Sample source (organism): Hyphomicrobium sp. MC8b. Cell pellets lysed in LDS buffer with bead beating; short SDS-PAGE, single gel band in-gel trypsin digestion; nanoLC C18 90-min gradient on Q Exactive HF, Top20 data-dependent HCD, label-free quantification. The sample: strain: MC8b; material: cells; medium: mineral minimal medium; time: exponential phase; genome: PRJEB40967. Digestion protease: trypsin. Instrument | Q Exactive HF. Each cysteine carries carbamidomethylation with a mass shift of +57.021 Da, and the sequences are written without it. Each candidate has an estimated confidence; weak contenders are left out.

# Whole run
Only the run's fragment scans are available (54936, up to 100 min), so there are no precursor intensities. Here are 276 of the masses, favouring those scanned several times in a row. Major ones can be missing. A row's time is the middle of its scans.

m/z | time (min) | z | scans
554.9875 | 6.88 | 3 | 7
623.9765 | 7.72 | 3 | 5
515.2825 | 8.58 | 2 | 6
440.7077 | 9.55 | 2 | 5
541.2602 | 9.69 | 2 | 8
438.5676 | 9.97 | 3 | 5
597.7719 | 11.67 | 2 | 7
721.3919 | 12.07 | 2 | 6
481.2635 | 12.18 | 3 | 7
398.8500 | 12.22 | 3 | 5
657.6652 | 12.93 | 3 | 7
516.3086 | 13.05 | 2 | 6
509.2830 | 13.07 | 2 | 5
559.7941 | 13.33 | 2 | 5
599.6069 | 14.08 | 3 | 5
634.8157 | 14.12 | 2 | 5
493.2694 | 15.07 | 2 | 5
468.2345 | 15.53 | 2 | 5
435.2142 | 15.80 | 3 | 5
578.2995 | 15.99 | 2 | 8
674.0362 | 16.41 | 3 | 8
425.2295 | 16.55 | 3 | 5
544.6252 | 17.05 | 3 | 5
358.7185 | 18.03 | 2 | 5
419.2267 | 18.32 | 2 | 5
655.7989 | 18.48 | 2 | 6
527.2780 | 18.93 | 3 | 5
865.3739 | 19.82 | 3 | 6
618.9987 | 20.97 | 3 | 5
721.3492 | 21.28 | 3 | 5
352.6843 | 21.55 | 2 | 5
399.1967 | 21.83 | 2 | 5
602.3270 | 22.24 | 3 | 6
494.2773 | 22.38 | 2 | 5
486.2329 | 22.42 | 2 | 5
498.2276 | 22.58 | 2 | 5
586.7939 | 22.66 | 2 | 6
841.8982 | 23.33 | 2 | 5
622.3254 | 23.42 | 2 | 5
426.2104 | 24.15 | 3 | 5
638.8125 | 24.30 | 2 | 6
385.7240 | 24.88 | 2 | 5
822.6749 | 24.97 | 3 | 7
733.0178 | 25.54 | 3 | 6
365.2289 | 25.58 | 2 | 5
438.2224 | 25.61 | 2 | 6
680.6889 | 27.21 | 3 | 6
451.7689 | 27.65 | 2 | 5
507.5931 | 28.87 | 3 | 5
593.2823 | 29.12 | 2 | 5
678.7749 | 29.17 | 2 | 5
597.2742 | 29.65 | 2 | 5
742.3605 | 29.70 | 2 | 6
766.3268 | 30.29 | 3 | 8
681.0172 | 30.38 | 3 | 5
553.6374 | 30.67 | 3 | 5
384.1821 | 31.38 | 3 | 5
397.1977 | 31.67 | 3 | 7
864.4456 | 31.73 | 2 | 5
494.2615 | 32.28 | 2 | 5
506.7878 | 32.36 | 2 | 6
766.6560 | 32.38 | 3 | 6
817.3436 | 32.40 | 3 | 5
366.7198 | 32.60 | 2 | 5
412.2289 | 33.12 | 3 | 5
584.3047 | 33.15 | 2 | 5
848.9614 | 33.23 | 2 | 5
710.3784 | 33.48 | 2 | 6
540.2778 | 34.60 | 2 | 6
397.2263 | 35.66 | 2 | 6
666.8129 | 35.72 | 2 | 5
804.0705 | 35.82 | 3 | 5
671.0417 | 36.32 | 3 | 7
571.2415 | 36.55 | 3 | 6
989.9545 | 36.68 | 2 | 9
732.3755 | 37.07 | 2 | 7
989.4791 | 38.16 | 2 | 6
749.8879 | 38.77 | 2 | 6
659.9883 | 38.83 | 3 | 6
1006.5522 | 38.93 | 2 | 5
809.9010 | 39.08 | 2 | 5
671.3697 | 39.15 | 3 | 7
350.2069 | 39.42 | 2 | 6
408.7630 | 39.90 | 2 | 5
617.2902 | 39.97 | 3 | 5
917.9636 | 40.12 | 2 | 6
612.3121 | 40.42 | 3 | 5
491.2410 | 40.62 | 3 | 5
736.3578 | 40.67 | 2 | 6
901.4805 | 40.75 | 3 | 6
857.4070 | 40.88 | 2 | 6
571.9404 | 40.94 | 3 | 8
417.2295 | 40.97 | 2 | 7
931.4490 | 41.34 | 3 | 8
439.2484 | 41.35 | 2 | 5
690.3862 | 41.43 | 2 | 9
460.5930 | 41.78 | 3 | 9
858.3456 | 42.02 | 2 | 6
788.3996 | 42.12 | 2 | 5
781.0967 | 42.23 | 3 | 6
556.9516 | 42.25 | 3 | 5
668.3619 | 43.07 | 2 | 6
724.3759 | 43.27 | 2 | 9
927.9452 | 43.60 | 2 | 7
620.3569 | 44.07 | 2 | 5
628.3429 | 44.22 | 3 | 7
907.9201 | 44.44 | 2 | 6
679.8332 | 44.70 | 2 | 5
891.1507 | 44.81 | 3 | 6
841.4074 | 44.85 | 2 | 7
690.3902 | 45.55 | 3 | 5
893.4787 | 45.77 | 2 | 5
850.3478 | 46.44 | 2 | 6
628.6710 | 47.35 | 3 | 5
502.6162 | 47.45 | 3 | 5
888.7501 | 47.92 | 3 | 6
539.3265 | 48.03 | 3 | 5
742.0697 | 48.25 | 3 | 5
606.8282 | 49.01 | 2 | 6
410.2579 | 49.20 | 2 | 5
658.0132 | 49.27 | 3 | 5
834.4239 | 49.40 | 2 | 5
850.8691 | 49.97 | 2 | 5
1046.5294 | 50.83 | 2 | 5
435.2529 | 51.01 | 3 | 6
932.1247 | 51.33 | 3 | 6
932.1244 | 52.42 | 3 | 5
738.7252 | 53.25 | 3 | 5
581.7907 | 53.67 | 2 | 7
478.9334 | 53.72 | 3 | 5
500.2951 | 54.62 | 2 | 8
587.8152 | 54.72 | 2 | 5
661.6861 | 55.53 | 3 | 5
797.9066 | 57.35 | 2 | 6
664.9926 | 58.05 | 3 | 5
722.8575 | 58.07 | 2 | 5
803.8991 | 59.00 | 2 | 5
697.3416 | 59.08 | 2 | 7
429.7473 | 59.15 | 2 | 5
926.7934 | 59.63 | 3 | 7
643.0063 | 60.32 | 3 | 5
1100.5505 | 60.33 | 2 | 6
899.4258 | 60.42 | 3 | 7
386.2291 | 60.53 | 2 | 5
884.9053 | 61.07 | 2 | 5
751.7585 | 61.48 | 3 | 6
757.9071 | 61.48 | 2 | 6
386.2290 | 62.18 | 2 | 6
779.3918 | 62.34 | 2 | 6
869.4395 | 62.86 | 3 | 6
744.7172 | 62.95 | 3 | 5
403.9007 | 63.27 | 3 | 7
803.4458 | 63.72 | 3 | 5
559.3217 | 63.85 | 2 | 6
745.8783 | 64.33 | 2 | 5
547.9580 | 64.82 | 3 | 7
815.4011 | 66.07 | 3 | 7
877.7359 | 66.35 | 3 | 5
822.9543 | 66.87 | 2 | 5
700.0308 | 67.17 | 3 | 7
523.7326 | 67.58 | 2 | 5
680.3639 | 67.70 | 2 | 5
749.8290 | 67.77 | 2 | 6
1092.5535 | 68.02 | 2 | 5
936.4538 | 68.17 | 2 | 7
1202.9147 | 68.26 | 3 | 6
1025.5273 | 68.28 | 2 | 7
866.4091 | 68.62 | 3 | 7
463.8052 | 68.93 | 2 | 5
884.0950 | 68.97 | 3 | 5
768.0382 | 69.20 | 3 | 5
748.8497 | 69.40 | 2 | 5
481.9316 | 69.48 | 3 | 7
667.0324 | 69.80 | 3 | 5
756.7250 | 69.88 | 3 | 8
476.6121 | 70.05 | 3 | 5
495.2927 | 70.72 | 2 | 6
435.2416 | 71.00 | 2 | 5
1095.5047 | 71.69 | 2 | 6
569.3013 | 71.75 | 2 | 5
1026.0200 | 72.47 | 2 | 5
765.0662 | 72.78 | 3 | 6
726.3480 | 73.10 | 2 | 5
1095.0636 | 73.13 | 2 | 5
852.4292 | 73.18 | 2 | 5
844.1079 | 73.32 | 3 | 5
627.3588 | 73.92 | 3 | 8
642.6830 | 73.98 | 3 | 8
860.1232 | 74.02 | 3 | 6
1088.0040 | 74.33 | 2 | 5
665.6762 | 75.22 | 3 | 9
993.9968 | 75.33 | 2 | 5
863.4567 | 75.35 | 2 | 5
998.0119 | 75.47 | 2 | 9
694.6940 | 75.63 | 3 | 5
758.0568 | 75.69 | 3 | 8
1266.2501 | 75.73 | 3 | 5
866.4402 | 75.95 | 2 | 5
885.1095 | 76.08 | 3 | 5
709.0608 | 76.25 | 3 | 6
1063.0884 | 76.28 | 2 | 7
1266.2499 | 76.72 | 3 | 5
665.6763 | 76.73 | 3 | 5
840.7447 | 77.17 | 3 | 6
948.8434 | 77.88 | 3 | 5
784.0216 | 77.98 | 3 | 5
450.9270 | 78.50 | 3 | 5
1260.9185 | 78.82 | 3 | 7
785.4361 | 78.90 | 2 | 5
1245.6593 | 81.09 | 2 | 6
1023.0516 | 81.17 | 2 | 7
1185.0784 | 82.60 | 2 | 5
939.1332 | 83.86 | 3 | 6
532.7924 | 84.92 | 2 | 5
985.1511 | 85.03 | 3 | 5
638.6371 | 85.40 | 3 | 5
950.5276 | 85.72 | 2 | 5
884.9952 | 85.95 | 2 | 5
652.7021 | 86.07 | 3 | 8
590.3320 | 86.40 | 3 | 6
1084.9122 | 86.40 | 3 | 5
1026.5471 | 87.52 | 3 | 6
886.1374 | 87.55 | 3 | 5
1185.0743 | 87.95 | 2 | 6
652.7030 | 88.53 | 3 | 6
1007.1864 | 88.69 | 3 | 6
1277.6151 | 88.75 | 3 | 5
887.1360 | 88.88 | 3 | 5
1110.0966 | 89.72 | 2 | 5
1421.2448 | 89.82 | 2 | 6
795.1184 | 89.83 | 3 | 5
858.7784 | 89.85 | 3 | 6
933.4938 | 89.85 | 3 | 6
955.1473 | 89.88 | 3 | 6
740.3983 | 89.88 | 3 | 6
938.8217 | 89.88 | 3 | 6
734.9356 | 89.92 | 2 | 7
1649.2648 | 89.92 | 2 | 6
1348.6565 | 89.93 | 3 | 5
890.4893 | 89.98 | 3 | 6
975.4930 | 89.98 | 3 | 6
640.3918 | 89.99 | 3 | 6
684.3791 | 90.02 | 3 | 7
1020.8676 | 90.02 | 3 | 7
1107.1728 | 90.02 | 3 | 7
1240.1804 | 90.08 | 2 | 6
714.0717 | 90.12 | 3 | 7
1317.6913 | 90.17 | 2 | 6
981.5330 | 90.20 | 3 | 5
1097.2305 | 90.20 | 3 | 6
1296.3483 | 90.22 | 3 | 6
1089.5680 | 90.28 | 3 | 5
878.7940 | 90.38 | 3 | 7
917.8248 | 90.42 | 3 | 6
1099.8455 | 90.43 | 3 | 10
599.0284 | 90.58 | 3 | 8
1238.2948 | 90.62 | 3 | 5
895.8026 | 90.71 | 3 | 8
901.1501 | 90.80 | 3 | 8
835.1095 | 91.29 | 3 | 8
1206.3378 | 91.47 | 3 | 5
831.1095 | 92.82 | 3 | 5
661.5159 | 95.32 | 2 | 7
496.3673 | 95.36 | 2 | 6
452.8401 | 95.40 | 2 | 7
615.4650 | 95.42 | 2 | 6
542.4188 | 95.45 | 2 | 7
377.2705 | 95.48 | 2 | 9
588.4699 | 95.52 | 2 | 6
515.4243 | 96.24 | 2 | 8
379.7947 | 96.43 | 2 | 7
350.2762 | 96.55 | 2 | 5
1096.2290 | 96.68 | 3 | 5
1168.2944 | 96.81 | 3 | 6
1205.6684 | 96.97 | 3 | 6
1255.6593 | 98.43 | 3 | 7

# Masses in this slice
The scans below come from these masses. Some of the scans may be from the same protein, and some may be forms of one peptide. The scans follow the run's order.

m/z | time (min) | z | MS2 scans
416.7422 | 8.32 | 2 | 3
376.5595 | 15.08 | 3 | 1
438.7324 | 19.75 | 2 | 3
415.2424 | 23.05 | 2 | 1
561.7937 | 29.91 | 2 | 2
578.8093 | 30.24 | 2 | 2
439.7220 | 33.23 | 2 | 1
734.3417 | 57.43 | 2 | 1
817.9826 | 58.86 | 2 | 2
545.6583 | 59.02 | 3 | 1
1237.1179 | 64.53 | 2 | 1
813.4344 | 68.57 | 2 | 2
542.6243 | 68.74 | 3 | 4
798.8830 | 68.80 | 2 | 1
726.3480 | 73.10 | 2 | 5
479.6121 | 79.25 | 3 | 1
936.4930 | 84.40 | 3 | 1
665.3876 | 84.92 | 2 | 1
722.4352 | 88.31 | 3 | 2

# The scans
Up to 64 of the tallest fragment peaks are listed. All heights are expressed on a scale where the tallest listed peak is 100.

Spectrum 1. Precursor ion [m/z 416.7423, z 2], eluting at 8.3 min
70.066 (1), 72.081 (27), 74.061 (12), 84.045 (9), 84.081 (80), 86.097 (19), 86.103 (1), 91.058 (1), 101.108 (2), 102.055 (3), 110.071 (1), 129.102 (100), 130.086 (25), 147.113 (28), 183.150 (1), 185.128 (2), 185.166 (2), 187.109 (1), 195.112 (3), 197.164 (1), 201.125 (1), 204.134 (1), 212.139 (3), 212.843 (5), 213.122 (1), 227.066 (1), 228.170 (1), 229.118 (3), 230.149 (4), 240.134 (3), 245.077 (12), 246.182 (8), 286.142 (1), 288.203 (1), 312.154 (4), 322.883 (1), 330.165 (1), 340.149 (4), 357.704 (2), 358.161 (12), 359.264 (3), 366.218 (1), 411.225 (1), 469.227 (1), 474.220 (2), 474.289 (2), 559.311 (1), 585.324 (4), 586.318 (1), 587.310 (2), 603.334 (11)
Hits:
- TKEDLVK 99%
Protein: Propionate CoA-transferase (SAMN04488557_2737, A0A1I7NQ60, Hyphomicrobium facile)
Marked peaks: {"129.102": "y1-H2O", "84.081": "imm. K-NH3", "147.113": "y1", "72.081": "imm. V", "130.086": "y1-NH3", "86.097": "imm. L/I", "358.161": "internal-EDL", "74.061": "a1", "603.334": "y5", "84.045": "imm. E-H2O", "246.182": "y2", "340.149": "internal-EDL-H2O", "230.149": "b2", "585.324": "y5-H2O", "359.264": "y3", "102.055": "imm. E", "212.139": "b2-H2O", "474.220": "b4", "101.108": "imm. K", "474.289": "y4", "357.704": "y6-NH3^2+", "587.310": "b5", "213.122": "b2-NH3", "366.218": "y6^2+", "559.311": "a5", "586.318": "y5-NH3", "228.170": "y2-H2O"}

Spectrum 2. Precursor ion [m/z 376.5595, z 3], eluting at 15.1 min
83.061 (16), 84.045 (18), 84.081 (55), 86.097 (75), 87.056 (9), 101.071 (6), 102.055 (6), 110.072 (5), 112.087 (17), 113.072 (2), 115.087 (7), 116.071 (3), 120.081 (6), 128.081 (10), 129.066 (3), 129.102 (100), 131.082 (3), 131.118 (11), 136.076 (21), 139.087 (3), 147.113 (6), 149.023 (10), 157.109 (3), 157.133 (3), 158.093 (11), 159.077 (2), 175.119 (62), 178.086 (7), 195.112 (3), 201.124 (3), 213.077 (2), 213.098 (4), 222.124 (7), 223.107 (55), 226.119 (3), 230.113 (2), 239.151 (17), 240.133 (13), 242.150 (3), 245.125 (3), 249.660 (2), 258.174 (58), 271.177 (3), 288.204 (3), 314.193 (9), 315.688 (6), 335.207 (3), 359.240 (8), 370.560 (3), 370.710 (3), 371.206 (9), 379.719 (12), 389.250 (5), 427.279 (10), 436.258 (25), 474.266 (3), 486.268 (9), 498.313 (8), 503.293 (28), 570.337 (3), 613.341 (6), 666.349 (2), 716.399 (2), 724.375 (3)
Hits:
- QKLQDALRR 99%
Protein: a variant or close relative of Propionate CoA-transferase (SAMN04488557_2737, A0A1I7NQ60, Hyphomicrobium facile)
Marked peaks: {"86.097": "imm. L/I", "175.119": "y1", "258.174": "y4^2+", "84.081": "imm. K-NH3", "436.258": "y7^2+", "84.045": "imm. Q-NH3", "112.087": "imm. R-NH3", "239.151": "b2-H2O", "240.133": "b2-NH3", "379.719": "y6^2+", "158.093": "y1-NH3", "427.279": "y3-NH3", "371.206": "y6-NH3^2+", "314.193": "y2-NH3", "498.313": "b4", "315.688": "y5^2+", "613.341": "b5", "101.071": "a1", "120.081": "b2-H2O^2+", "370.560": "precursor-H2O^3+", "242.150": "internal-LQ", "370.710": "y6-H2O^2+", "157.109": "y1-H2O", "249.660": "b4^2+", "666.349": "b6-H2O"}

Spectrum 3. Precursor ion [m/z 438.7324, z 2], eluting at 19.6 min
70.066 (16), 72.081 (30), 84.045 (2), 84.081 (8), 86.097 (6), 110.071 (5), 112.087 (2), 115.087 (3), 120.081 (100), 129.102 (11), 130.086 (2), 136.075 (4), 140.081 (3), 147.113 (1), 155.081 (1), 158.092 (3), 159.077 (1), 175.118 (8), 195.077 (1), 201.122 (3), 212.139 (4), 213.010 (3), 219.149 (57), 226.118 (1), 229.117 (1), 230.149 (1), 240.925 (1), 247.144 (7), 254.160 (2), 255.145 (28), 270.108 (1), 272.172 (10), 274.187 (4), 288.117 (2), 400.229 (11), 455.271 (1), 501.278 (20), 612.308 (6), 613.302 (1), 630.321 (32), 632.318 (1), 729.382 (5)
Hits:
- FVETGAPR 99%
Protein: Propionate CoA-transferase (SAMN04488557_2737, A0A1I7NQ60, Hyphomicrobium facile)
Marked peaks: {"120.081": "imm. F", "219.149": "a2", "630.321": "y6", "72.081": "imm. V", "255.145": "y2-NH3", "501.278": "y5", "70.066": "imm. P", "400.229": "y4", "272.172": "y2", "175.118": "y1", "247.144": "b2", "612.308": "y6-H2O", "729.382": "y7", "158.092": "y1-NH3", "201.122": "internal-VE-CO", "84.045": "imm. E-H2O", "288.117": "internal-ETG", "112.087": "imm. R-NH3", "254.160": "y2-H2O", "159.077": "internal-TG", "229.117": "internal-VE", "226.118": "internal-GAP", "613.302": "y6-NH3", "270.108": "internal-ETG-H2O"}

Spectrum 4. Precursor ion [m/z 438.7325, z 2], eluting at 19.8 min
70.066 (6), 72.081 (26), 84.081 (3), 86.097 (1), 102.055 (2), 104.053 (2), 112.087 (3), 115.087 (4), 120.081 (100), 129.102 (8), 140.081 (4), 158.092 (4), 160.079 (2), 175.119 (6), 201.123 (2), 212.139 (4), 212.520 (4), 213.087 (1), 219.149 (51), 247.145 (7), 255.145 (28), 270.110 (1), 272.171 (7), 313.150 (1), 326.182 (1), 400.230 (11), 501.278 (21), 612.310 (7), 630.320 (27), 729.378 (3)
The same precursor as scan 3 and at about the same time. Shared peaks include that scan's b2, y1, y2, y4, y5 and y6.
Hits:
- FVETGAPR 99%
Protein: Propionate CoA-transferase (SAMN04488557_2737, A0A1I7NQ60, Hyphomicrobium facile)
Marked peaks: {"120.081": "imm. F", "219.149": "a2", "255.145": "y2-NH3", "630.320": "y6", "72.081": "imm. V", "501.278": "y5", "400.230": "y4", "272.171": "y2", "247.145": "b2", "612.310": "y6-H2O", "70.066": "imm. P", "175.119": "y1", "158.092": "y1-NH3", "112.087": "imm. R-NH3", "102.055": "imm. E", "326.182": "y3-NH3"}

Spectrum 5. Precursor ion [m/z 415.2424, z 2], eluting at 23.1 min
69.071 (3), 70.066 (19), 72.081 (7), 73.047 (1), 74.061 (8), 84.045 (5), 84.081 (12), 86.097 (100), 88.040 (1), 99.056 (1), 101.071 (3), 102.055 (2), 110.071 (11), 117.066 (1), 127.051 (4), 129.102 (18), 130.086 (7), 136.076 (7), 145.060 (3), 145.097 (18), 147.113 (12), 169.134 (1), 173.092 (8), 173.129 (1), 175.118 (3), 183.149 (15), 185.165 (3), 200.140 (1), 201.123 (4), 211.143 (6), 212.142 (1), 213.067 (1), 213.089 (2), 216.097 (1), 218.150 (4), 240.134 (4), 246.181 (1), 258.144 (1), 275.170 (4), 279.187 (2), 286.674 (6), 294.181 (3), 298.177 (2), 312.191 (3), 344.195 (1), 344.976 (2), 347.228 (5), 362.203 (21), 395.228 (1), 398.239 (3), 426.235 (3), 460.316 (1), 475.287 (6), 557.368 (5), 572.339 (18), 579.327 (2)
Hits:
- GSIPISGAK 99%
Protein: UDP-N-acetylglucosamine 1-carboxyvinyltransferase (murA, A0A1I7MVP9, Hyphomicrobium facile)
Marked peaks: {"86.097": "imm. L/I", "362.203": "y4", "70.066": "imm. P", "129.102": "y1-H2O", "572.339": "y6", "183.149": "internal-IP-CO", "147.113": "y1", "84.081": "imm. K-NH3", "173.092": "y4-NH3^2+", "130.086": "y1-NH3", "211.143": "internal-IP", "475.287": "y5", "286.674": "y6^2+", "201.123": "y2-NH3", "127.051": "b2-H2O", "275.170": "y3", "218.150": "y2", "240.134": "b3-H2O", "426.235": "internal-PISGA", "145.060": "b2", "298.177": "internal-SIP", "117.066": "a2", "200.140": "y2-H2O", "216.097": "internal-SGA", "344.195": "y4-H2O", "258.144": "b3"}

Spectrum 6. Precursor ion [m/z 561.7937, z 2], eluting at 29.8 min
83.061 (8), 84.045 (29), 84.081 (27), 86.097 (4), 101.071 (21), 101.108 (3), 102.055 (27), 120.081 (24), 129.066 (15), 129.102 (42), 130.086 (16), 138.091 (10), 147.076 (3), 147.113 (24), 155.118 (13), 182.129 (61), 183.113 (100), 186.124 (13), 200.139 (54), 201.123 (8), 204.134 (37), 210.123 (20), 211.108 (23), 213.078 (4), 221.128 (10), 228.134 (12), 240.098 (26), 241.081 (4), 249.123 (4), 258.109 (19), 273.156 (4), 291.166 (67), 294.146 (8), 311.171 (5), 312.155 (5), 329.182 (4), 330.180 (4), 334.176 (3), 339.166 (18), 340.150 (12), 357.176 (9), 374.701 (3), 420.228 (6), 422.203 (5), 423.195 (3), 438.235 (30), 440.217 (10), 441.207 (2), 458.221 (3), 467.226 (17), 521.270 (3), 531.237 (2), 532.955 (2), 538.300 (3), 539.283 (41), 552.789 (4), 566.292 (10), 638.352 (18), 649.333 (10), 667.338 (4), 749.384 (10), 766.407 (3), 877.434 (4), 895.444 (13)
Hits:
- QVEQVTFSGK 99%
Protein: a variant or close relative of Propionate CoA-transferase (SAMN04488557_2737, A0A1I7NQ60, Hyphomicrobium facile)
Marked peaks: {"183.113": "internal-VT-H2O", "291.166": "y3", "200.139": "a2", "129.102": "y1-H2O", "539.283": "y5", "204.134": "y2", "438.235": "y4", "84.045": "imm. E-H2O", "102.055": "imm. E", "84.081": "imm. K-NH3", "240.098": "internal-EQ-H2O", "120.081": "imm. F", "147.113": "y1", "211.108": "b2-NH3", "101.071": "a1", "210.123": "b2-H2O", "258.109": "internal-EQ", "339.166": "b3-H2O", "638.352": "y6", "467.226": "b4-H2O", "130.086": "y1-NH3", "186.124": "y2-H2O", "895.444": "y8", "340.150": "b3-NH3", "228.134": "b2", "566.292": "b5-H2O", "221.128": "internal-TF-CO", "749.384": "y7-NH3", "357.176": "b3", "201.123": "internal-VT", "420.228": "y4-H2O", "552.789": "precursor-H2O^2+", "329.182": "a3", "249.123": "internal-TF", "273.156": "y3-H2O", "877.434": "y8-H2O", "667.338": "b6-H2O", "374.701": "y7-H2O^2+", "521.270": "y5-H2O", "766.407": "y7", "458.221": "internal-EQVT", "101.108": "imm. K"}

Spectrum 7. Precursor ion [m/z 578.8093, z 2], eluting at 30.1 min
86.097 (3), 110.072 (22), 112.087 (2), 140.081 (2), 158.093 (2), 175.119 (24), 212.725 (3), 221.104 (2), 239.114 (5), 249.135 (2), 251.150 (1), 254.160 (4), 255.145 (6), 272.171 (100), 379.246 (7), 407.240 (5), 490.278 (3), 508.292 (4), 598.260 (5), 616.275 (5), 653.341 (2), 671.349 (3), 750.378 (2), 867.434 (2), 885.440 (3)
Hits:
- VGLHTYVDPR 99%
Protein: Propionate CoA-transferase (SAMN04488557_2737, A0A1I7NQ60, Hyphomicrobium facile)
Marked peaks: {"272.171": "y2", "175.119": "y1", "110.072": "imm. H", "379.246": "a4", "255.145": "y2-NH3", "239.114": "internal-HT", "407.240": "b4", "508.292": "b5", "254.160": "y2-H2O", "86.097": "imm. L/I", "490.278": "b5-H2O", "671.349": "b6", "885.440": "b8", "653.341": "b6-H2O", "112.087": "imm. R-NH3", "221.104": "internal-HT-H2O", "867.434": "b8-H2O", "750.378": "y6", "158.093": "y1-NH3", "251.150": "internal-LH"}

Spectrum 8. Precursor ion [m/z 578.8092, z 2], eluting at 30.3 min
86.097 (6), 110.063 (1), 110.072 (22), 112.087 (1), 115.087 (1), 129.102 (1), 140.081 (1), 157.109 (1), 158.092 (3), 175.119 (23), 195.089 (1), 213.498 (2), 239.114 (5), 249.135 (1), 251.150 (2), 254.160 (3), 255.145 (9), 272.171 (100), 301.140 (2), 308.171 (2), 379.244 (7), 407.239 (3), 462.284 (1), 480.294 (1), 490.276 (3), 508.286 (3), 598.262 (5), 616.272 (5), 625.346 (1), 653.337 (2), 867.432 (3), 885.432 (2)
Same precursor as scan 7 and at about the same time. The peaks in common include that scan's b4, b5, y1 and y2.
Hits:
- VGLHTYVDPR 90%
Protein: Propionate CoA-transferase (SAMN04488557_2737, A0A1I7NQ60, Hyphomicrobium facile)
Marked peaks: {"272.171": "y2", "175.119": "y1", "110.072": "imm. H", "255.145": "y2-NH3", "379.244": "a4", "86.097": "imm. L/I", "239.114": "internal-HT", "254.160": "y2-H2O", "158.092": "y1-NH3", "508.286": "b5", "407.239": "b4", "867.432": "b8-H2O", "490.276": "b5-H2O", "653.337": "b6-H2O", "251.150": "internal-LH", "308.171": "internal-GLH", "112.087": "imm. R-NH3", "157.109": "y1-H2O", "480.294": "a5", "129.102": "a2"}

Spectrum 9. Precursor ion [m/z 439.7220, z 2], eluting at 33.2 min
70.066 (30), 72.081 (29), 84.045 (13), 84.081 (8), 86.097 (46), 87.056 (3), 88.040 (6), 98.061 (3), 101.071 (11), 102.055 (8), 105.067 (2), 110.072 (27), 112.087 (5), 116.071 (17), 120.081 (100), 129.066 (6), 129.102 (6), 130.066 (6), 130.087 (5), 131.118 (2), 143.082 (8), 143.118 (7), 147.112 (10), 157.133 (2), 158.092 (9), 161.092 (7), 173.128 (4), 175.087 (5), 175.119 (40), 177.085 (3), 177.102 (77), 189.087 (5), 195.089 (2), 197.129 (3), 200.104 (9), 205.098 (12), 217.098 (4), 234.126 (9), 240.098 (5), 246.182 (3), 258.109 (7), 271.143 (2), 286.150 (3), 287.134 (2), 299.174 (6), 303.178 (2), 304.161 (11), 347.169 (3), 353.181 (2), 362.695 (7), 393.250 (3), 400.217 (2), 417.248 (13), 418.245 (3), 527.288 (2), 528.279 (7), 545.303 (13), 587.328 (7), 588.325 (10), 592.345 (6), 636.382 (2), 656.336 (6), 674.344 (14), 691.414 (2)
Hits:
- GFEQLER 98%
Protein: UDP-N-acetylglucosamine 1-carboxyvinyltransferase (murA, A0A1I7MVP9, Hyphomicrobium facile)
Marked peaks: {"120.081": "imm. F", "177.102": "a2", "86.097": "imm. L/I", "175.119": "y1", "674.344": "y5", "417.248": "y3", "545.303": "y4", "84.045": "imm. E-H2O", "205.098": "b2", "101.071": "imm. Q", "304.161": "y2", "158.092": "y1-NH3", "102.055": "imm. E", "528.279": "y4-NH3", "258.109": "internal-EQ", "656.336": "y5-H2O", "240.098": "internal-EQ-H2O", "112.087": "imm. R-NH3", "286.150": "y2-H2O", "527.288": "y4-H2O", "287.134": "y2-NH3", "400.217": "y3-NH3"}

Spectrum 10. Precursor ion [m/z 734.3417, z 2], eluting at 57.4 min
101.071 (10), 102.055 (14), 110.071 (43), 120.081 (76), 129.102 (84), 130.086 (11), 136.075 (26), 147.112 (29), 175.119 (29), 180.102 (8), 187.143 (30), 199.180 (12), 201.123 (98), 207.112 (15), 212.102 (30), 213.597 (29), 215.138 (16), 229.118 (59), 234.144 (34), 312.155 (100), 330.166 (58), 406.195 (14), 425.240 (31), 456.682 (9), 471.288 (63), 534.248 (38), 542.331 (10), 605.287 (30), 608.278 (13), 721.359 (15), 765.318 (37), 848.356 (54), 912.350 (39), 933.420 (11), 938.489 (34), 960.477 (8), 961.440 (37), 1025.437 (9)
Hits:
- DLTLIM(ox)CAGAGDSK 99%
Protein: Propionate CoA-transferase (SAMN04488557_2737, A0A1I7NQ60, Hyphomicrobium facile)
Marked peaks: {"312.155": "b3-H2O", "201.123": "a2", "129.102": "y1-H2O", "229.118": "b2", "330.166": "b3", "848.356": "y9-CH4SO", "912.350": "y9", "534.248": "y6", "765.318": "y8", "961.440": "y10-CH4SO", "234.144": "y2", "425.240": "b4-H2O", "605.287": "y7", "187.143": "internal-LT-CO", "147.112": "y1", "215.138": "internal-LT", "406.195": "y4", "130.086": "y1-NH3", "1025.437": "y10", "456.682": "y9^2+"}

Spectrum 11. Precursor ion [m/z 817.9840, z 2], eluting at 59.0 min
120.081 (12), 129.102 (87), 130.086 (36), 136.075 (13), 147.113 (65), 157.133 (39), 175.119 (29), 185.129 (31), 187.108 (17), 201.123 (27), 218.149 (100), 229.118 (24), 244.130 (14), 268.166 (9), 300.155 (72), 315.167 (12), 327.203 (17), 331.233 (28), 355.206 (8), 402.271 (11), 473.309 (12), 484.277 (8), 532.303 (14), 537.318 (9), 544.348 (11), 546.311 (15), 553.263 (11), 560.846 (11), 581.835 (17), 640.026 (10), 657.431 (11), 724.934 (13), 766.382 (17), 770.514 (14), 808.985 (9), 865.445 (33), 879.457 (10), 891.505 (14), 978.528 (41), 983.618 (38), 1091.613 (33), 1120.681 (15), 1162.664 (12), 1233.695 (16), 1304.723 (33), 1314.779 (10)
Hits:
- VSVGATHNVLLAAALAK 99%
Protein: UDP-N-acetylglucosamine 1-carboxyvinyltransferase (murA, A0A1I7MVP9, Hyphomicrobium facile)
Marked peaks: {"218.149": "y2", "129.102": "y1-H2O", "147.113": "y1", "978.528": "b10", "157.133": "internal-LA-CO", "983.618": "y10", "130.086": "y1-NH3", "1091.613": "b11", "865.445": "b9", "1304.723": "b14", "185.129": "internal-LA", "331.233": "y3", "201.123": "y2-NH3", "187.108": "b2", "766.382": "b8", "581.835": "b12^2+", "327.203": "internal-NVL", "1233.695": "b13", "546.311": "b11^2+", "1120.681": "y11", "244.130": "internal-SVG", "770.514": "y8", "724.934": "y15^2+", "473.309": "y5", "315.167": "internal-SVGA", "1162.664": "b12", "657.431": "y7", "560.846": "y11^2+", "544.348": "y6", "402.271": "y4", "808.985": "precursor-H2O^2+", "537.318": "b11-H2O^2+", "268.166": "b3-H2O"}

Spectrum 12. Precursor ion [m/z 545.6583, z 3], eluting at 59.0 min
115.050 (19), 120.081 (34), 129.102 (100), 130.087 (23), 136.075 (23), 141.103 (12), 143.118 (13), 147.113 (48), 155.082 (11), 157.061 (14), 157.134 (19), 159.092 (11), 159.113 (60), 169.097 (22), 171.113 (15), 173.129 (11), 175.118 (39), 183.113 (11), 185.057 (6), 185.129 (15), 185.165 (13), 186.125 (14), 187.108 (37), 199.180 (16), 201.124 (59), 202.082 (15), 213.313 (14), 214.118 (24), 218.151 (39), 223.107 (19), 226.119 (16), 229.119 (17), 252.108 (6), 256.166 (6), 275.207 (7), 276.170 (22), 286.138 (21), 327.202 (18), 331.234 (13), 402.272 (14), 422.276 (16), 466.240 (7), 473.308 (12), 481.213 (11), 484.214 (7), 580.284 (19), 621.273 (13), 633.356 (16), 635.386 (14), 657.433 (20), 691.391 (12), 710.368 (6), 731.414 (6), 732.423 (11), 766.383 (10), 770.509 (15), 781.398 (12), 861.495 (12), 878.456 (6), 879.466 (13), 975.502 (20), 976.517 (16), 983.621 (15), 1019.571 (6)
Same neutral mass as scan 11, in a different charge state and at about the same time. Recurring here: that scan's y1, y2, y3, y4, y5, y7, y8 and y10.
Hits:
- VSVGATHNVLLAAALAK 99%
Protein: UDP-N-acetylglucosamine 1-carboxyvinyltransferase (murA, A0A1I7MVP9, Hyphomicrobium facile)
Marked peaks: {"129.102": "y1-H2O", "159.113": "a2", "201.124": "y2-NH3", "147.113": "y1", "218.151": "y2", "187.108": "b2", "214.118": "internal-AAA", "130.087": "y1-NH3", "169.097": "b2-H2O", "657.433": "y7", "327.202": "internal-NVL", "983.621": "y10", "770.509": "y8", "402.272": "y4", "331.234": "y3", "473.308": "y5", "766.383": "b8", "256.166": "internal-LAA"}

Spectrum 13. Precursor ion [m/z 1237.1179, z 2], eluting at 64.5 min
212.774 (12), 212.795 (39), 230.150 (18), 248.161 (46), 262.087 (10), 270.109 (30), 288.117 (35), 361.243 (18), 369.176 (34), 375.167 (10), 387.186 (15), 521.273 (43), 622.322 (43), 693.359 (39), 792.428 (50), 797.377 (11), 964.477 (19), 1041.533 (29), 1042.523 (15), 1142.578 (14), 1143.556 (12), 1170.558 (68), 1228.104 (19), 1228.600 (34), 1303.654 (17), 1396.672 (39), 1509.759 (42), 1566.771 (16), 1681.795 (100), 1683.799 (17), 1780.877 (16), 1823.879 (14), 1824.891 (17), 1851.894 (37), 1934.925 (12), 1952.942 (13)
Hits:
- GETVIENAAREPEIGDVALCLSK at M+2 90%
Protein: UDP-N-acetylglucosamine 1-carboxyvinyltransferase (murA, A0A1I7MVP9, Hyphomicrobium facile)
Marked peaks: {"1681.795": "b16", "1170.558": "b11", "1509.759": "b14", "1396.672": "b13", "1851.894": "b18", "288.117": "b3", "369.176": "b4-H2O", "270.109": "b3-H2O", "1041.533": "b10", "1824.891": "y17-H2O", "1780.877": "b17", "1566.771": "b15", "387.186": "b4", "1142.578": "a11", "797.377": "b8-NH3"}

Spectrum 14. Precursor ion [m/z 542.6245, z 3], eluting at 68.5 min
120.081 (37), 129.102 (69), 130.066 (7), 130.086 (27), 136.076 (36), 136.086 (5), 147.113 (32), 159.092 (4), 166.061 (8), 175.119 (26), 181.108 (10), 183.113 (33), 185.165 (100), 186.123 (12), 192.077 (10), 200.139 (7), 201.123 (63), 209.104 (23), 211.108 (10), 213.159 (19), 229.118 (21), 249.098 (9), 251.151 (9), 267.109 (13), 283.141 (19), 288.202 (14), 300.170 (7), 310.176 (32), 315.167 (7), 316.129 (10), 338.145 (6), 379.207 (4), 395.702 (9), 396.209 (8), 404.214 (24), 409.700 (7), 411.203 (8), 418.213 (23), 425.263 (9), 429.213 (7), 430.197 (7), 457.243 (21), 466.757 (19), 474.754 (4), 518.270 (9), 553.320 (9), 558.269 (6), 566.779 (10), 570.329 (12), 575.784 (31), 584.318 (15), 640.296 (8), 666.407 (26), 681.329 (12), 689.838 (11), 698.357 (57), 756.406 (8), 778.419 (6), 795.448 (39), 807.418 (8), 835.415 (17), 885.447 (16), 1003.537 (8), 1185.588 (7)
Hits:
- LVEVDGKEWLFYK 99%
Protein: Propionate CoA-transferase (SAMN04488557_2737, A0A1I7NQ60, Hyphomicrobium facile)
Marked peaks: {"185.165": "a2", "129.102": "y1-H2O", "120.081": "imm. F", "136.076": "imm. Y", "147.113": "y1", "310.176": "y2", "130.086": "y1-NH3", "457.243": "y3", "213.159": "b2", "885.447": "y6", "570.329": "y4", "756.406": "y5", "411.203": "internal-EWL-H2O", "429.213": "internal-EWL", "1185.588": "y9", "315.167": "internal-GKE", "159.092": "imm. W"}

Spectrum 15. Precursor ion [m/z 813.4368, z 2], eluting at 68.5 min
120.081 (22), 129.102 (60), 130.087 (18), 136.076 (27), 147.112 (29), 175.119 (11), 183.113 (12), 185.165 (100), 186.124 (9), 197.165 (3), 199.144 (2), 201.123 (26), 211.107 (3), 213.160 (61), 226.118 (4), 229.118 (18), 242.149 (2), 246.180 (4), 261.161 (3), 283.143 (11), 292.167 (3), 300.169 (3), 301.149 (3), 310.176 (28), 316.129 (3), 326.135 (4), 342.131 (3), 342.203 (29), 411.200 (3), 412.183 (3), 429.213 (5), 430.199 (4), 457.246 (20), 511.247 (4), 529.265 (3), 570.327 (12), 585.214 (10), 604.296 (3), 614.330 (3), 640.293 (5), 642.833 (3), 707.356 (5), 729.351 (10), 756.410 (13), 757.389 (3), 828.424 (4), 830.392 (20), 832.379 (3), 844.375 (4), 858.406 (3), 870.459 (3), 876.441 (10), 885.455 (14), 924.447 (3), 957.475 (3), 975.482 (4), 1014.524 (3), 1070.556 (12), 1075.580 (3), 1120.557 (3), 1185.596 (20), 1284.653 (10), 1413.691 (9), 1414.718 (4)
The same neutral mass as scan 14, at another charge and at about the same time. Shared peaks include that scan's b2, y1, y2, y3, y4, y5, y6 and y9.
Hits:
- LVEVDGKEWLFYK 99%
Protein: Propionate CoA-transferase (SAMN04488557_2737, A0A1I7NQ60, Hyphomicrobium facile)
Marked peaks: {"185.165": "a2", "213.160": "b2", "129.102": "y1-H2O", "147.112": "y1", "342.203": "b3", "310.176": "y2", "136.076": "imm. Y", "201.123": "internal-VE-CO", "120.081": "imm. F", "1185.596": "y9", "457.246": "y3", "229.118": "internal-VE", "130.087": "y1-NH3", "885.455": "y6", "756.410": "y5", "570.327": "y4", "1070.556": "y8", "1284.653": "y10", "1413.691": "y11", "186.124": "internal-GK", "707.356": "y11^2+", "429.213": "internal-EWL", "642.833": "y10^2+", "292.167": "y2-H2O", "211.107": "internal-VE-H2O", "870.459": "b8", "301.149": "internal-DGK", "316.129": "internal-EW", "261.161": "internal-LF", "300.169": "internal-WL", "411.200": "internal-EWL-H2O"}

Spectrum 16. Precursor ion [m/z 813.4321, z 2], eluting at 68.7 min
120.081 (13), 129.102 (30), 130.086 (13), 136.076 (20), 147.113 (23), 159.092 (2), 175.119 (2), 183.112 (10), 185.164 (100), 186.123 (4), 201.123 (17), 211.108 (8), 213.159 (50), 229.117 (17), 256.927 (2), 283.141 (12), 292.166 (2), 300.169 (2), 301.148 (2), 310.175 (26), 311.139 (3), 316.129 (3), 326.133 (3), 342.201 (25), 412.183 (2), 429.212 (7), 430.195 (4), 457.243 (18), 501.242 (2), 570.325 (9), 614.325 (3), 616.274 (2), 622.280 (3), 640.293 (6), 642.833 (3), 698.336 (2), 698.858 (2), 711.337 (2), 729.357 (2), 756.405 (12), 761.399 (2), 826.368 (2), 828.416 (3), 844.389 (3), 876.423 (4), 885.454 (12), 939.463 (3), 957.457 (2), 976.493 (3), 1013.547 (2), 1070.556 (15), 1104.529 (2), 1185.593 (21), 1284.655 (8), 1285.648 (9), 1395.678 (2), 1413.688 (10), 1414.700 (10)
The same neutral mass as scan 14, in a different charge state and at about the same time. The peaks in common include that scan's b2, y1, y2, y3, y4, y5, y6 and y9.
Hits:
- LVEVDGKEWLFYK 99%
Protein: Propionate CoA-transferase (SAMN04488557_2737, A0A1I7NQ60, Hyphomicrobium facile)
Marked peaks: {"185.164": "a2", "213.159": "b2", "129.102": "y1-H2O", "310.175": "y2", "342.201": "b3", "147.113": "y1", "1185.593": "y9", "136.076": "imm. Y", "457.243": "y3", "229.117": "internal-VE", "201.123": "internal-VE-CO", "1070.556": "y8", "130.086": "y1-NH3", "120.081": "imm. F", "283.141": "internal-FY-CO", "756.405": "y5", "885.454": "y6", "1414.700": "y11 iso1", "1413.688": "y11", "570.325": "y4", "1285.648": "y10 iso1", "211.108": "internal-VE-H2O", "1284.655": "y10", "429.212": "internal-EWL", "430.195": "internal-DGKE", "186.123": "internal-GK", "642.833": "y10^2+", "311.139": "internal-FY", "316.129": "internal-EW", "292.166": "y2-H2O", "300.169": "internal-WL", "301.148": "internal-DGK", "1395.678": "y11-H2O", "1013.547": "y7", "159.092": "imm. W", "501.242": "internal-GKEW"}

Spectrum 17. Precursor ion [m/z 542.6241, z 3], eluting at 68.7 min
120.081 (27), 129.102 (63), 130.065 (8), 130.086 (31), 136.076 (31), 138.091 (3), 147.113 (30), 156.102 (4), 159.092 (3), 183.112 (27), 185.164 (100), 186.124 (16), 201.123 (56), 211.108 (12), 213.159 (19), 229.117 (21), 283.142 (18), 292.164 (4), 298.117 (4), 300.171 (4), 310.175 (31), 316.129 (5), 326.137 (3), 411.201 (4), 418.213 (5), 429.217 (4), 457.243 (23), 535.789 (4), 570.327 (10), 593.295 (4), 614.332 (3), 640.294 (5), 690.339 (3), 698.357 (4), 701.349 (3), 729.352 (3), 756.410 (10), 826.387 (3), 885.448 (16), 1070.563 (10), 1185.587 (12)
Same neutral mass as scan 16, in a different charge state and at about the same time. Recurring here: that scan's y1, y2, y3, y4, y5, y6, y8 and y9.
Hits:
- LVEVDGKEWLFYK 99%
Protein: Propionate CoA-transferase (SAMN04488557_2737, A0A1I7NQ60, Hyphomicrobium facile)
Marked peaks: {"185.164": "a2", "129.102": "y1-H2O", "201.123": "internal-VE-CO", "310.175": "y2", "136.076": "imm. Y", "130.086": "y1-NH3", "147.113": "y1", "120.081": "imm. F", "457.243": "y3", "229.117": "internal-VE", "213.159": "b2", "186.124": "internal-GK", "885.448": "y6", "1185.587": "y9", "211.108": "internal-VE-H2O", "756.410": "y5", "570.327": "y4", "1070.563": "y8", "316.129": "internal-EW", "300.171": "internal-WL", "535.789": "y8^2+", "593.295": "y9^2+", "298.117": "internal-EW-H2O", "292.164": "y2-H2O", "159.092": "imm. W"}

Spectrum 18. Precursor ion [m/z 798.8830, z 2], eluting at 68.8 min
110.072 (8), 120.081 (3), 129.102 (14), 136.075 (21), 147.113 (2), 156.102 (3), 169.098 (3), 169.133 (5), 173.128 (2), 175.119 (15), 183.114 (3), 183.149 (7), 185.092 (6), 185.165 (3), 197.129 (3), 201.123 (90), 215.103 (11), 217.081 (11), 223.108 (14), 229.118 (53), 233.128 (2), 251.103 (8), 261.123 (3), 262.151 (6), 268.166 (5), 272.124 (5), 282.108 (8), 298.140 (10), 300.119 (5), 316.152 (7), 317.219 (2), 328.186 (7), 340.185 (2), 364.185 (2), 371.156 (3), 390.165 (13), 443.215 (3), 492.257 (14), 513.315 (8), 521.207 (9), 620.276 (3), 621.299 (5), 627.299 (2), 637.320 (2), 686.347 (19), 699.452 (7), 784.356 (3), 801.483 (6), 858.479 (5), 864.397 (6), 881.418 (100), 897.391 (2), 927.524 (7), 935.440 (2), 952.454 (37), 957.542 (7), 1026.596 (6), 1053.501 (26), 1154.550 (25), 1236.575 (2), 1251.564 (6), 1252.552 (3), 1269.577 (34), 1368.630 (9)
Hits:
- DIVDTTAPYEMVSR 99%
Protein: UDP-N-acetylglucosamine 1-carboxyvinyltransferase (murA, A0A1I7MVP9, Hyphomicrobium facile)
Marked peaks: {"881.418": "y7", "201.123": "a2", "229.118": "b2", "952.454": "y8", "1269.577": "y11", "1053.501": "y9", "1154.550": "y10", "136.075": "imm. Y", "175.119": "y1", "492.257": "y4", "390.165": "internal-PYE", "215.103": "internal-VD", "217.081": "internal-DT", "298.140": "internal-VDT-H2O", "521.207": "internal-PYEM", "316.152": "internal-VDT", "328.186": "b3", "864.397": "y7-NH3", "1251.564": "y11-H2O", "262.151": "y2", "621.299": "y5", "1252.552": "y11-NH3", "620.276": "internal-PYEMV", "169.098": "internal-AP", "261.123": "internal-PY", "443.215": "b4", "627.299": "b6-H2O", "233.128": "internal-PY-CO"}

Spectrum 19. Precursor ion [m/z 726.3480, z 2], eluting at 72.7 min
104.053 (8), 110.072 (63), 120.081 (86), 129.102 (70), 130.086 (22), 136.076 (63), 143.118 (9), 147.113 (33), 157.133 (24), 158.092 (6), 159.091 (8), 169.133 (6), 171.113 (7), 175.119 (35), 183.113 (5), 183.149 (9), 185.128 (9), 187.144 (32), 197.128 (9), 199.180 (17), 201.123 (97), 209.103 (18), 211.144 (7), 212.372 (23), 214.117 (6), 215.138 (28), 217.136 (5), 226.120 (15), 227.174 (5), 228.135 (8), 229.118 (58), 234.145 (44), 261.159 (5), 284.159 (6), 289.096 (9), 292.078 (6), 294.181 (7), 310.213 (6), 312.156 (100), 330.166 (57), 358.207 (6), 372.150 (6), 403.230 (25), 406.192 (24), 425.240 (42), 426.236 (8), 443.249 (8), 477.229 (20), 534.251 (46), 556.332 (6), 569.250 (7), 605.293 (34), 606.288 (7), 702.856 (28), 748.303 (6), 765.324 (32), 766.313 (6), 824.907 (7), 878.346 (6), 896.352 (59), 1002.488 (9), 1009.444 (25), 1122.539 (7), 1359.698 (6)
Relative to scan 10, the neutral mass is about 15.99 Da lighter. Recurring here: scan 10's b2, b3, y1, y2, y4, y6, y7 and y8. Shifted by that mass: that scan's y9 to 896.352, y10 to 1009.444.
Hits:
- DLTLIMCAGAGDSK 99%
Protein: Propionate CoA-transferase (SAMN04488557_2737, A0A1I7NQ60, Hyphomicrobium facile)
Marked peaks: {"312.156": "b3-H2O", "201.123": "a2", "129.102": "y1-H2O", "896.352": "y9", "229.118": "b2", "330.166": "b3", "534.251": "y6", "234.145": "y2", "425.240": "b4-H2O", "605.293": "y7", "147.113": "y1", "187.144": "internal-LT-CO", "765.324": "y8", "215.138": "internal-LT", "1009.444": "y10", "406.192": "y4", "130.086": "y1-NH3", "477.229": "y5", "199.180": "internal-LI-CO", "197.128": "internal-LT-H2O", "289.096": "internal-CAG", "443.249": "b4", "104.053": "imm. M", "1122.539": "y11", "292.078": "internal-MC", "748.303": "y8-NH3", "556.332": "b5", "878.346": "y9-H2O", "227.174": "internal-LI"}

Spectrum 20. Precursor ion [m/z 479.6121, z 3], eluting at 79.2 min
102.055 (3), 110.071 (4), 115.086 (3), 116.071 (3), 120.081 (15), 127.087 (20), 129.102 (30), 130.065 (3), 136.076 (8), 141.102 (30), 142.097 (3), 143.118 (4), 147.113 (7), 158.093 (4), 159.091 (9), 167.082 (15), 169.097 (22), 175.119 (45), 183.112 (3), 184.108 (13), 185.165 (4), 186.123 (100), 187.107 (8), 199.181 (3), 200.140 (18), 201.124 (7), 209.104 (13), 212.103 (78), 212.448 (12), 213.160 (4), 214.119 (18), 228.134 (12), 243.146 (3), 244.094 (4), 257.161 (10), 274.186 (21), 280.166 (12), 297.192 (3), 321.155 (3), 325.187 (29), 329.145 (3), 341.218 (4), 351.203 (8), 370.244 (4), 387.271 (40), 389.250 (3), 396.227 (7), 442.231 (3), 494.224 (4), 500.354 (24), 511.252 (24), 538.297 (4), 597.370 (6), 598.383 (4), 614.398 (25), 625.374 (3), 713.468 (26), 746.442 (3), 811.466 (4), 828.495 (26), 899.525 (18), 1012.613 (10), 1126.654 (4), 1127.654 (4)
Hits:
- NVPNLADVNLLVR 99%
Protein: UDP-N-acetylglucosamine 1-carboxyvinyltransferase (murA, A0A1I7MVP9, Hyphomicrobium facile)
Marked peaks: {"186.123": "a2", "212.103": "internal-PN", "175.119": "y1", "387.271": "y3", "325.187": "internal-PNL", "828.495": "y7", "713.468": "y6", "614.398": "y5", "500.354": "y4", "511.252": "internal-PNLAD", "274.186": "y2", "214.119": "b2", "200.140": "internal-NL-CO", "899.525": "y8", "184.108": "internal-PN-CO", "228.134": "internal-NL", "1012.613": "y9", "257.161": "y2-NH3", "396.227": "internal-PNLA", "597.370": "y5-NH3", "213.160": "internal-LV", "811.466": "y7-NH3", "1127.654": "y10 iso1", "370.244": "y3-NH3", "1126.654": "y10", "538.297": "b5", "158.093": "y1-NH3", "185.165": "internal-LV-CO", "341.218": "internal-NLL", "329.145": "internal-DVN", "442.231": "internal-DVNL"}

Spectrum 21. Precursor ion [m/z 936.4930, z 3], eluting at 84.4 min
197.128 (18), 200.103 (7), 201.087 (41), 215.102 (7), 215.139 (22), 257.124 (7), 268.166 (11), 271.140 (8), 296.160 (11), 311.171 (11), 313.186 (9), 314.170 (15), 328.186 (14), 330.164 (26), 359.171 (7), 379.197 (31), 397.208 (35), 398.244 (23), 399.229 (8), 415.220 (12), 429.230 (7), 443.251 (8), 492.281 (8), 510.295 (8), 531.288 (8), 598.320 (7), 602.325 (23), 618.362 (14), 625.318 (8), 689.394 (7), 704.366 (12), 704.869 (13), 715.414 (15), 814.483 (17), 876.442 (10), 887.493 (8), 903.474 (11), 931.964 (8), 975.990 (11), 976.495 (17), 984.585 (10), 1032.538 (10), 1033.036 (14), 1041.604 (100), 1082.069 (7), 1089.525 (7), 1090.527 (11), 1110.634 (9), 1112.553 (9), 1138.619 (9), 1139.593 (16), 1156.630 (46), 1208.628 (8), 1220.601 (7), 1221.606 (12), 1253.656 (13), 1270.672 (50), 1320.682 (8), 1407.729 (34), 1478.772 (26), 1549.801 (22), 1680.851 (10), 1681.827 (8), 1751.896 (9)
Hits:
- EALTLDVLAQAMAAH(ox)NNGGVVIAQVER at M+1 65%
- EALTLDVLAQAM(ox)AAHNNGGVVIAQVER at M+1 20%
Protein: a variant or close relative of Propionate CoA-transferase (SAMN04488557_2737, A0A1I7NQ60, Hyphomicrobium facile)
Marked peaks (best match): {"201.087": "b2", "397.208": "b4-H2O", "330.164": "internal-TLD", "602.325": "y5", "814.483": "y7", "976.495": "y19^2+", "314.170": "b3", "715.414": "y6", "328.186": "internal-LDV", "1033.036": "y20^2+", "704.869": "y13^2+", "415.220": "b4", "296.160": "b3-H2O", "313.186": "internal-LAQ", "531.288": "y4", "443.251": "internal-LTLD", "271.140": "internal-AQA", "931.964": "y18-H2O^2+", "399.229": "y7-NH3^2+", "510.295": "b5-H2O", "625.318": "b6-H2O", "1681.827": "y16"}

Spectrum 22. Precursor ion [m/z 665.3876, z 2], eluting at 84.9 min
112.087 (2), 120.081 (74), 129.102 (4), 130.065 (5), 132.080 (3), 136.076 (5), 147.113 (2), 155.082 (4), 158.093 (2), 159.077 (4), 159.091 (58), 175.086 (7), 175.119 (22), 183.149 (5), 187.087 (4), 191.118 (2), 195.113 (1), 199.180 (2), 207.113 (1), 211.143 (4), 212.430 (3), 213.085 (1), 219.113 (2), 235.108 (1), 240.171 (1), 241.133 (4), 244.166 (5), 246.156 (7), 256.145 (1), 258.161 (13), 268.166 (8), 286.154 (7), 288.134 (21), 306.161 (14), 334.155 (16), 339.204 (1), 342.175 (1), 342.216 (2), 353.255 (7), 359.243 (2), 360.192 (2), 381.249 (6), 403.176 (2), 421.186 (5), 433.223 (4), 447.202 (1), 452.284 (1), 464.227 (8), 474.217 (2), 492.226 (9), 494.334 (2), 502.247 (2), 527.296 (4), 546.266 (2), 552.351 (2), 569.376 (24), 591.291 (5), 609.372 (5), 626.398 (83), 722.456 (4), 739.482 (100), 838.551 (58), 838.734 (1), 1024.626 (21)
Hits:
- ASFWVLGPLIAR 99%
Protein: a variant or close relative of UDP-N-acetylglucosamine 1-carboxyvinyltransferase (murA, A0A1I7MVP9, Hyphomicrobium facile)
Marked peaks: {"739.482": "y7", "626.398": "y6", "120.081": "imm. F", "159.091": "imm. W", "838.551": "y8", "569.376": "y5", "175.119": "y1", "288.134": "b3-H2O", "1024.626": "y9", "334.155": "internal-FW", "306.161": "internal-FW-CO", "258.161": "internal-WV-CO", "492.226": "b4", "464.227": "a4", "268.166": "internal-LGP", "286.154": "internal-WV", "246.156": "y2", "381.249": "internal-LGPL", "421.186": "internal-SFW", "609.372": "y6-NH3", "183.149": "internal-PL-CO", "591.291": "b5", "433.223": "internal-FWV", "211.143": "internal-PL", "722.456": "y7-NH3", "155.082": "internal-GP", "159.077": "b2", "342.216": "y3-NH3", "359.243": "y3", "552.351": "y5-NH3", "158.093": "y1-NH3", "112.087": "imm. R-NH3", "403.176": "internal-SFW-H2O", "474.217": "b4-H2O", "235.108": "internal-SF", "207.113": "internal-SF-CO"}

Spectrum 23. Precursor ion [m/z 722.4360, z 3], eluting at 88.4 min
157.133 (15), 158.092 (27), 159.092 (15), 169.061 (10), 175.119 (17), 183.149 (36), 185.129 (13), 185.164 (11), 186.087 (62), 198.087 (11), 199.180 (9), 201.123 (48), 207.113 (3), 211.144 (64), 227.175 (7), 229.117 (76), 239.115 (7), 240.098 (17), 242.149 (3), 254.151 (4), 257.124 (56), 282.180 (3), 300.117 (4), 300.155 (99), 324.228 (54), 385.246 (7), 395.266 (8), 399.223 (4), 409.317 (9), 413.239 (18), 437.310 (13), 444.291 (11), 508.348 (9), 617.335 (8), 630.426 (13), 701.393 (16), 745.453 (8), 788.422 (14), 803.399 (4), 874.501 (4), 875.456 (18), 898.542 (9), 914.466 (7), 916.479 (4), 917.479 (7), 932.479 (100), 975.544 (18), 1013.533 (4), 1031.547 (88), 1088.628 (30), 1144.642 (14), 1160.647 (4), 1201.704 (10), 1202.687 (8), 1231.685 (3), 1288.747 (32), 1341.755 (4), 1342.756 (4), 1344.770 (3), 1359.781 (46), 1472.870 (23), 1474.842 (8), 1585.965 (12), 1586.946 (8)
Hits:
- NAALPLLIASLLTEDRLTLK 99%
Protein: UDP-N-acetylglucosamine 1-carboxyvinyltransferase (murA, A0A1I7MVP9, Hyphomicrobium facile)
Marked peaks: {"186.087": "b2", "257.124": "b3", "324.228": "internal-LPL", "1359.781": "y12", "1288.747": "y11", "1088.628": "y9", "158.092": "a2", "1472.870": "y13", "975.544": "y8", "240.098": "b3-NH3", "437.310": "internal-LPLL", "630.426": "y5", "1585.965": "y14", "1201.704": "y10", "169.061": "b2-NH3", "508.348": "internal-PLLIA", "898.542": "y16^2+", "395.266": "internal-ALPL", "745.453": "y6", "385.246": "internal-LIAS", "239.115": "b3-H2O", "1342.756": "y12-NH3", "1341.755": "y12-H2O", "874.501": "y7", "282.180": "internal-ALP"}
Apparently also in the isolation window: DIAIVGSSGAELGVR (2+), giving y1 175.119, b2 229.117, b3 300.155, b4 413.239, y4 444.291, y7 701.393, y8 788.422, y9 875.456, y10 932.479, y11 1031.547

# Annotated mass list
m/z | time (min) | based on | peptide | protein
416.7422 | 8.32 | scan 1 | TKEDLVK | Propionate CoA-transferase (A0A1I7NQ60)
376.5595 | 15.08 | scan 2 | QKLQDALRR | a variant or close relative of Propionate CoA-transferase (A0A1I7NQ60)
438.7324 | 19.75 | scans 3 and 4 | FVETGAPR | Propionate CoA-transferase (A0A1I7NQ60)
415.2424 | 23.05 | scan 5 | GSIPISGAK | murA
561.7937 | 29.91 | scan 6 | QVEQVTFSGK | a variant or close relative of Propionate CoA-transferase (A0A1I7NQ60)
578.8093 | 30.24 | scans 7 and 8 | VGLHTYVDPR | Propionate CoA-transferase (A0A1I7NQ60)
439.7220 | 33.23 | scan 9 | GFEQLER | murA
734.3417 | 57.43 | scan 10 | DLTLIM(ox)CAGAGDSK | Propionate CoA-transferase (A0A1I7NQ60)
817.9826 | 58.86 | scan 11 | VSVGATHNVLLAAALAK | murA
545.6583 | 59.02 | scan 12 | VSVGATHNVLLAAALAK | murA
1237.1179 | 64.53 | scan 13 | GETVIENAAREPEIGDVALCLSK at M+2 | murA
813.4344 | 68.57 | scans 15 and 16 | LVEVDGKEWLFYK | Propionate CoA-transferase (A0A1I7NQ60)
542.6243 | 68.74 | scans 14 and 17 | LVEVDGKEWLFYK | Propionate CoA-transferase (A0A1I7NQ60)
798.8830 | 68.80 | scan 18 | DIVDTTAPYEMVSR | murA
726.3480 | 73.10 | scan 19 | DLTLIMCAGAGDSK | Propionate CoA-transferase (A0A1I7NQ60)
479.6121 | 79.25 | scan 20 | NVPNLADVNLLVR | murA
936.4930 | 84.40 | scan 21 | EALTLDVLAQAMAAH(ox)NNGGVVIAQVER at M+1 (site uncertain) | a variant or close relative of Propionate CoA-transferase (A0A1I7NQ60)
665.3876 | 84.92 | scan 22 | ASFWVLGPLIAR | a variant or close relative of murA
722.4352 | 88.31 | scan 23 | NAALPLLIASLLTEDRLTLK | murA

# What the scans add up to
- Scans 1, 2, 3, 4, 6, 7, 8, 10, 14, 15, 16, 17, 19 and 21: 8 peptides of Propionate CoA-transferase (SAMN04488557_2737, A0A1I7NQ60, Hyphomicrobium facile) or of its close relatives.
- Scans 5, 9, 11, 12, 13, 18, 20, 22 and 23: 8 peptides of UDP-N-acetylglucosamine 1-carboxyvinyltransferase (murA, A0A1I7MVP9, Hyphomicrobium facile) or of its close relatives.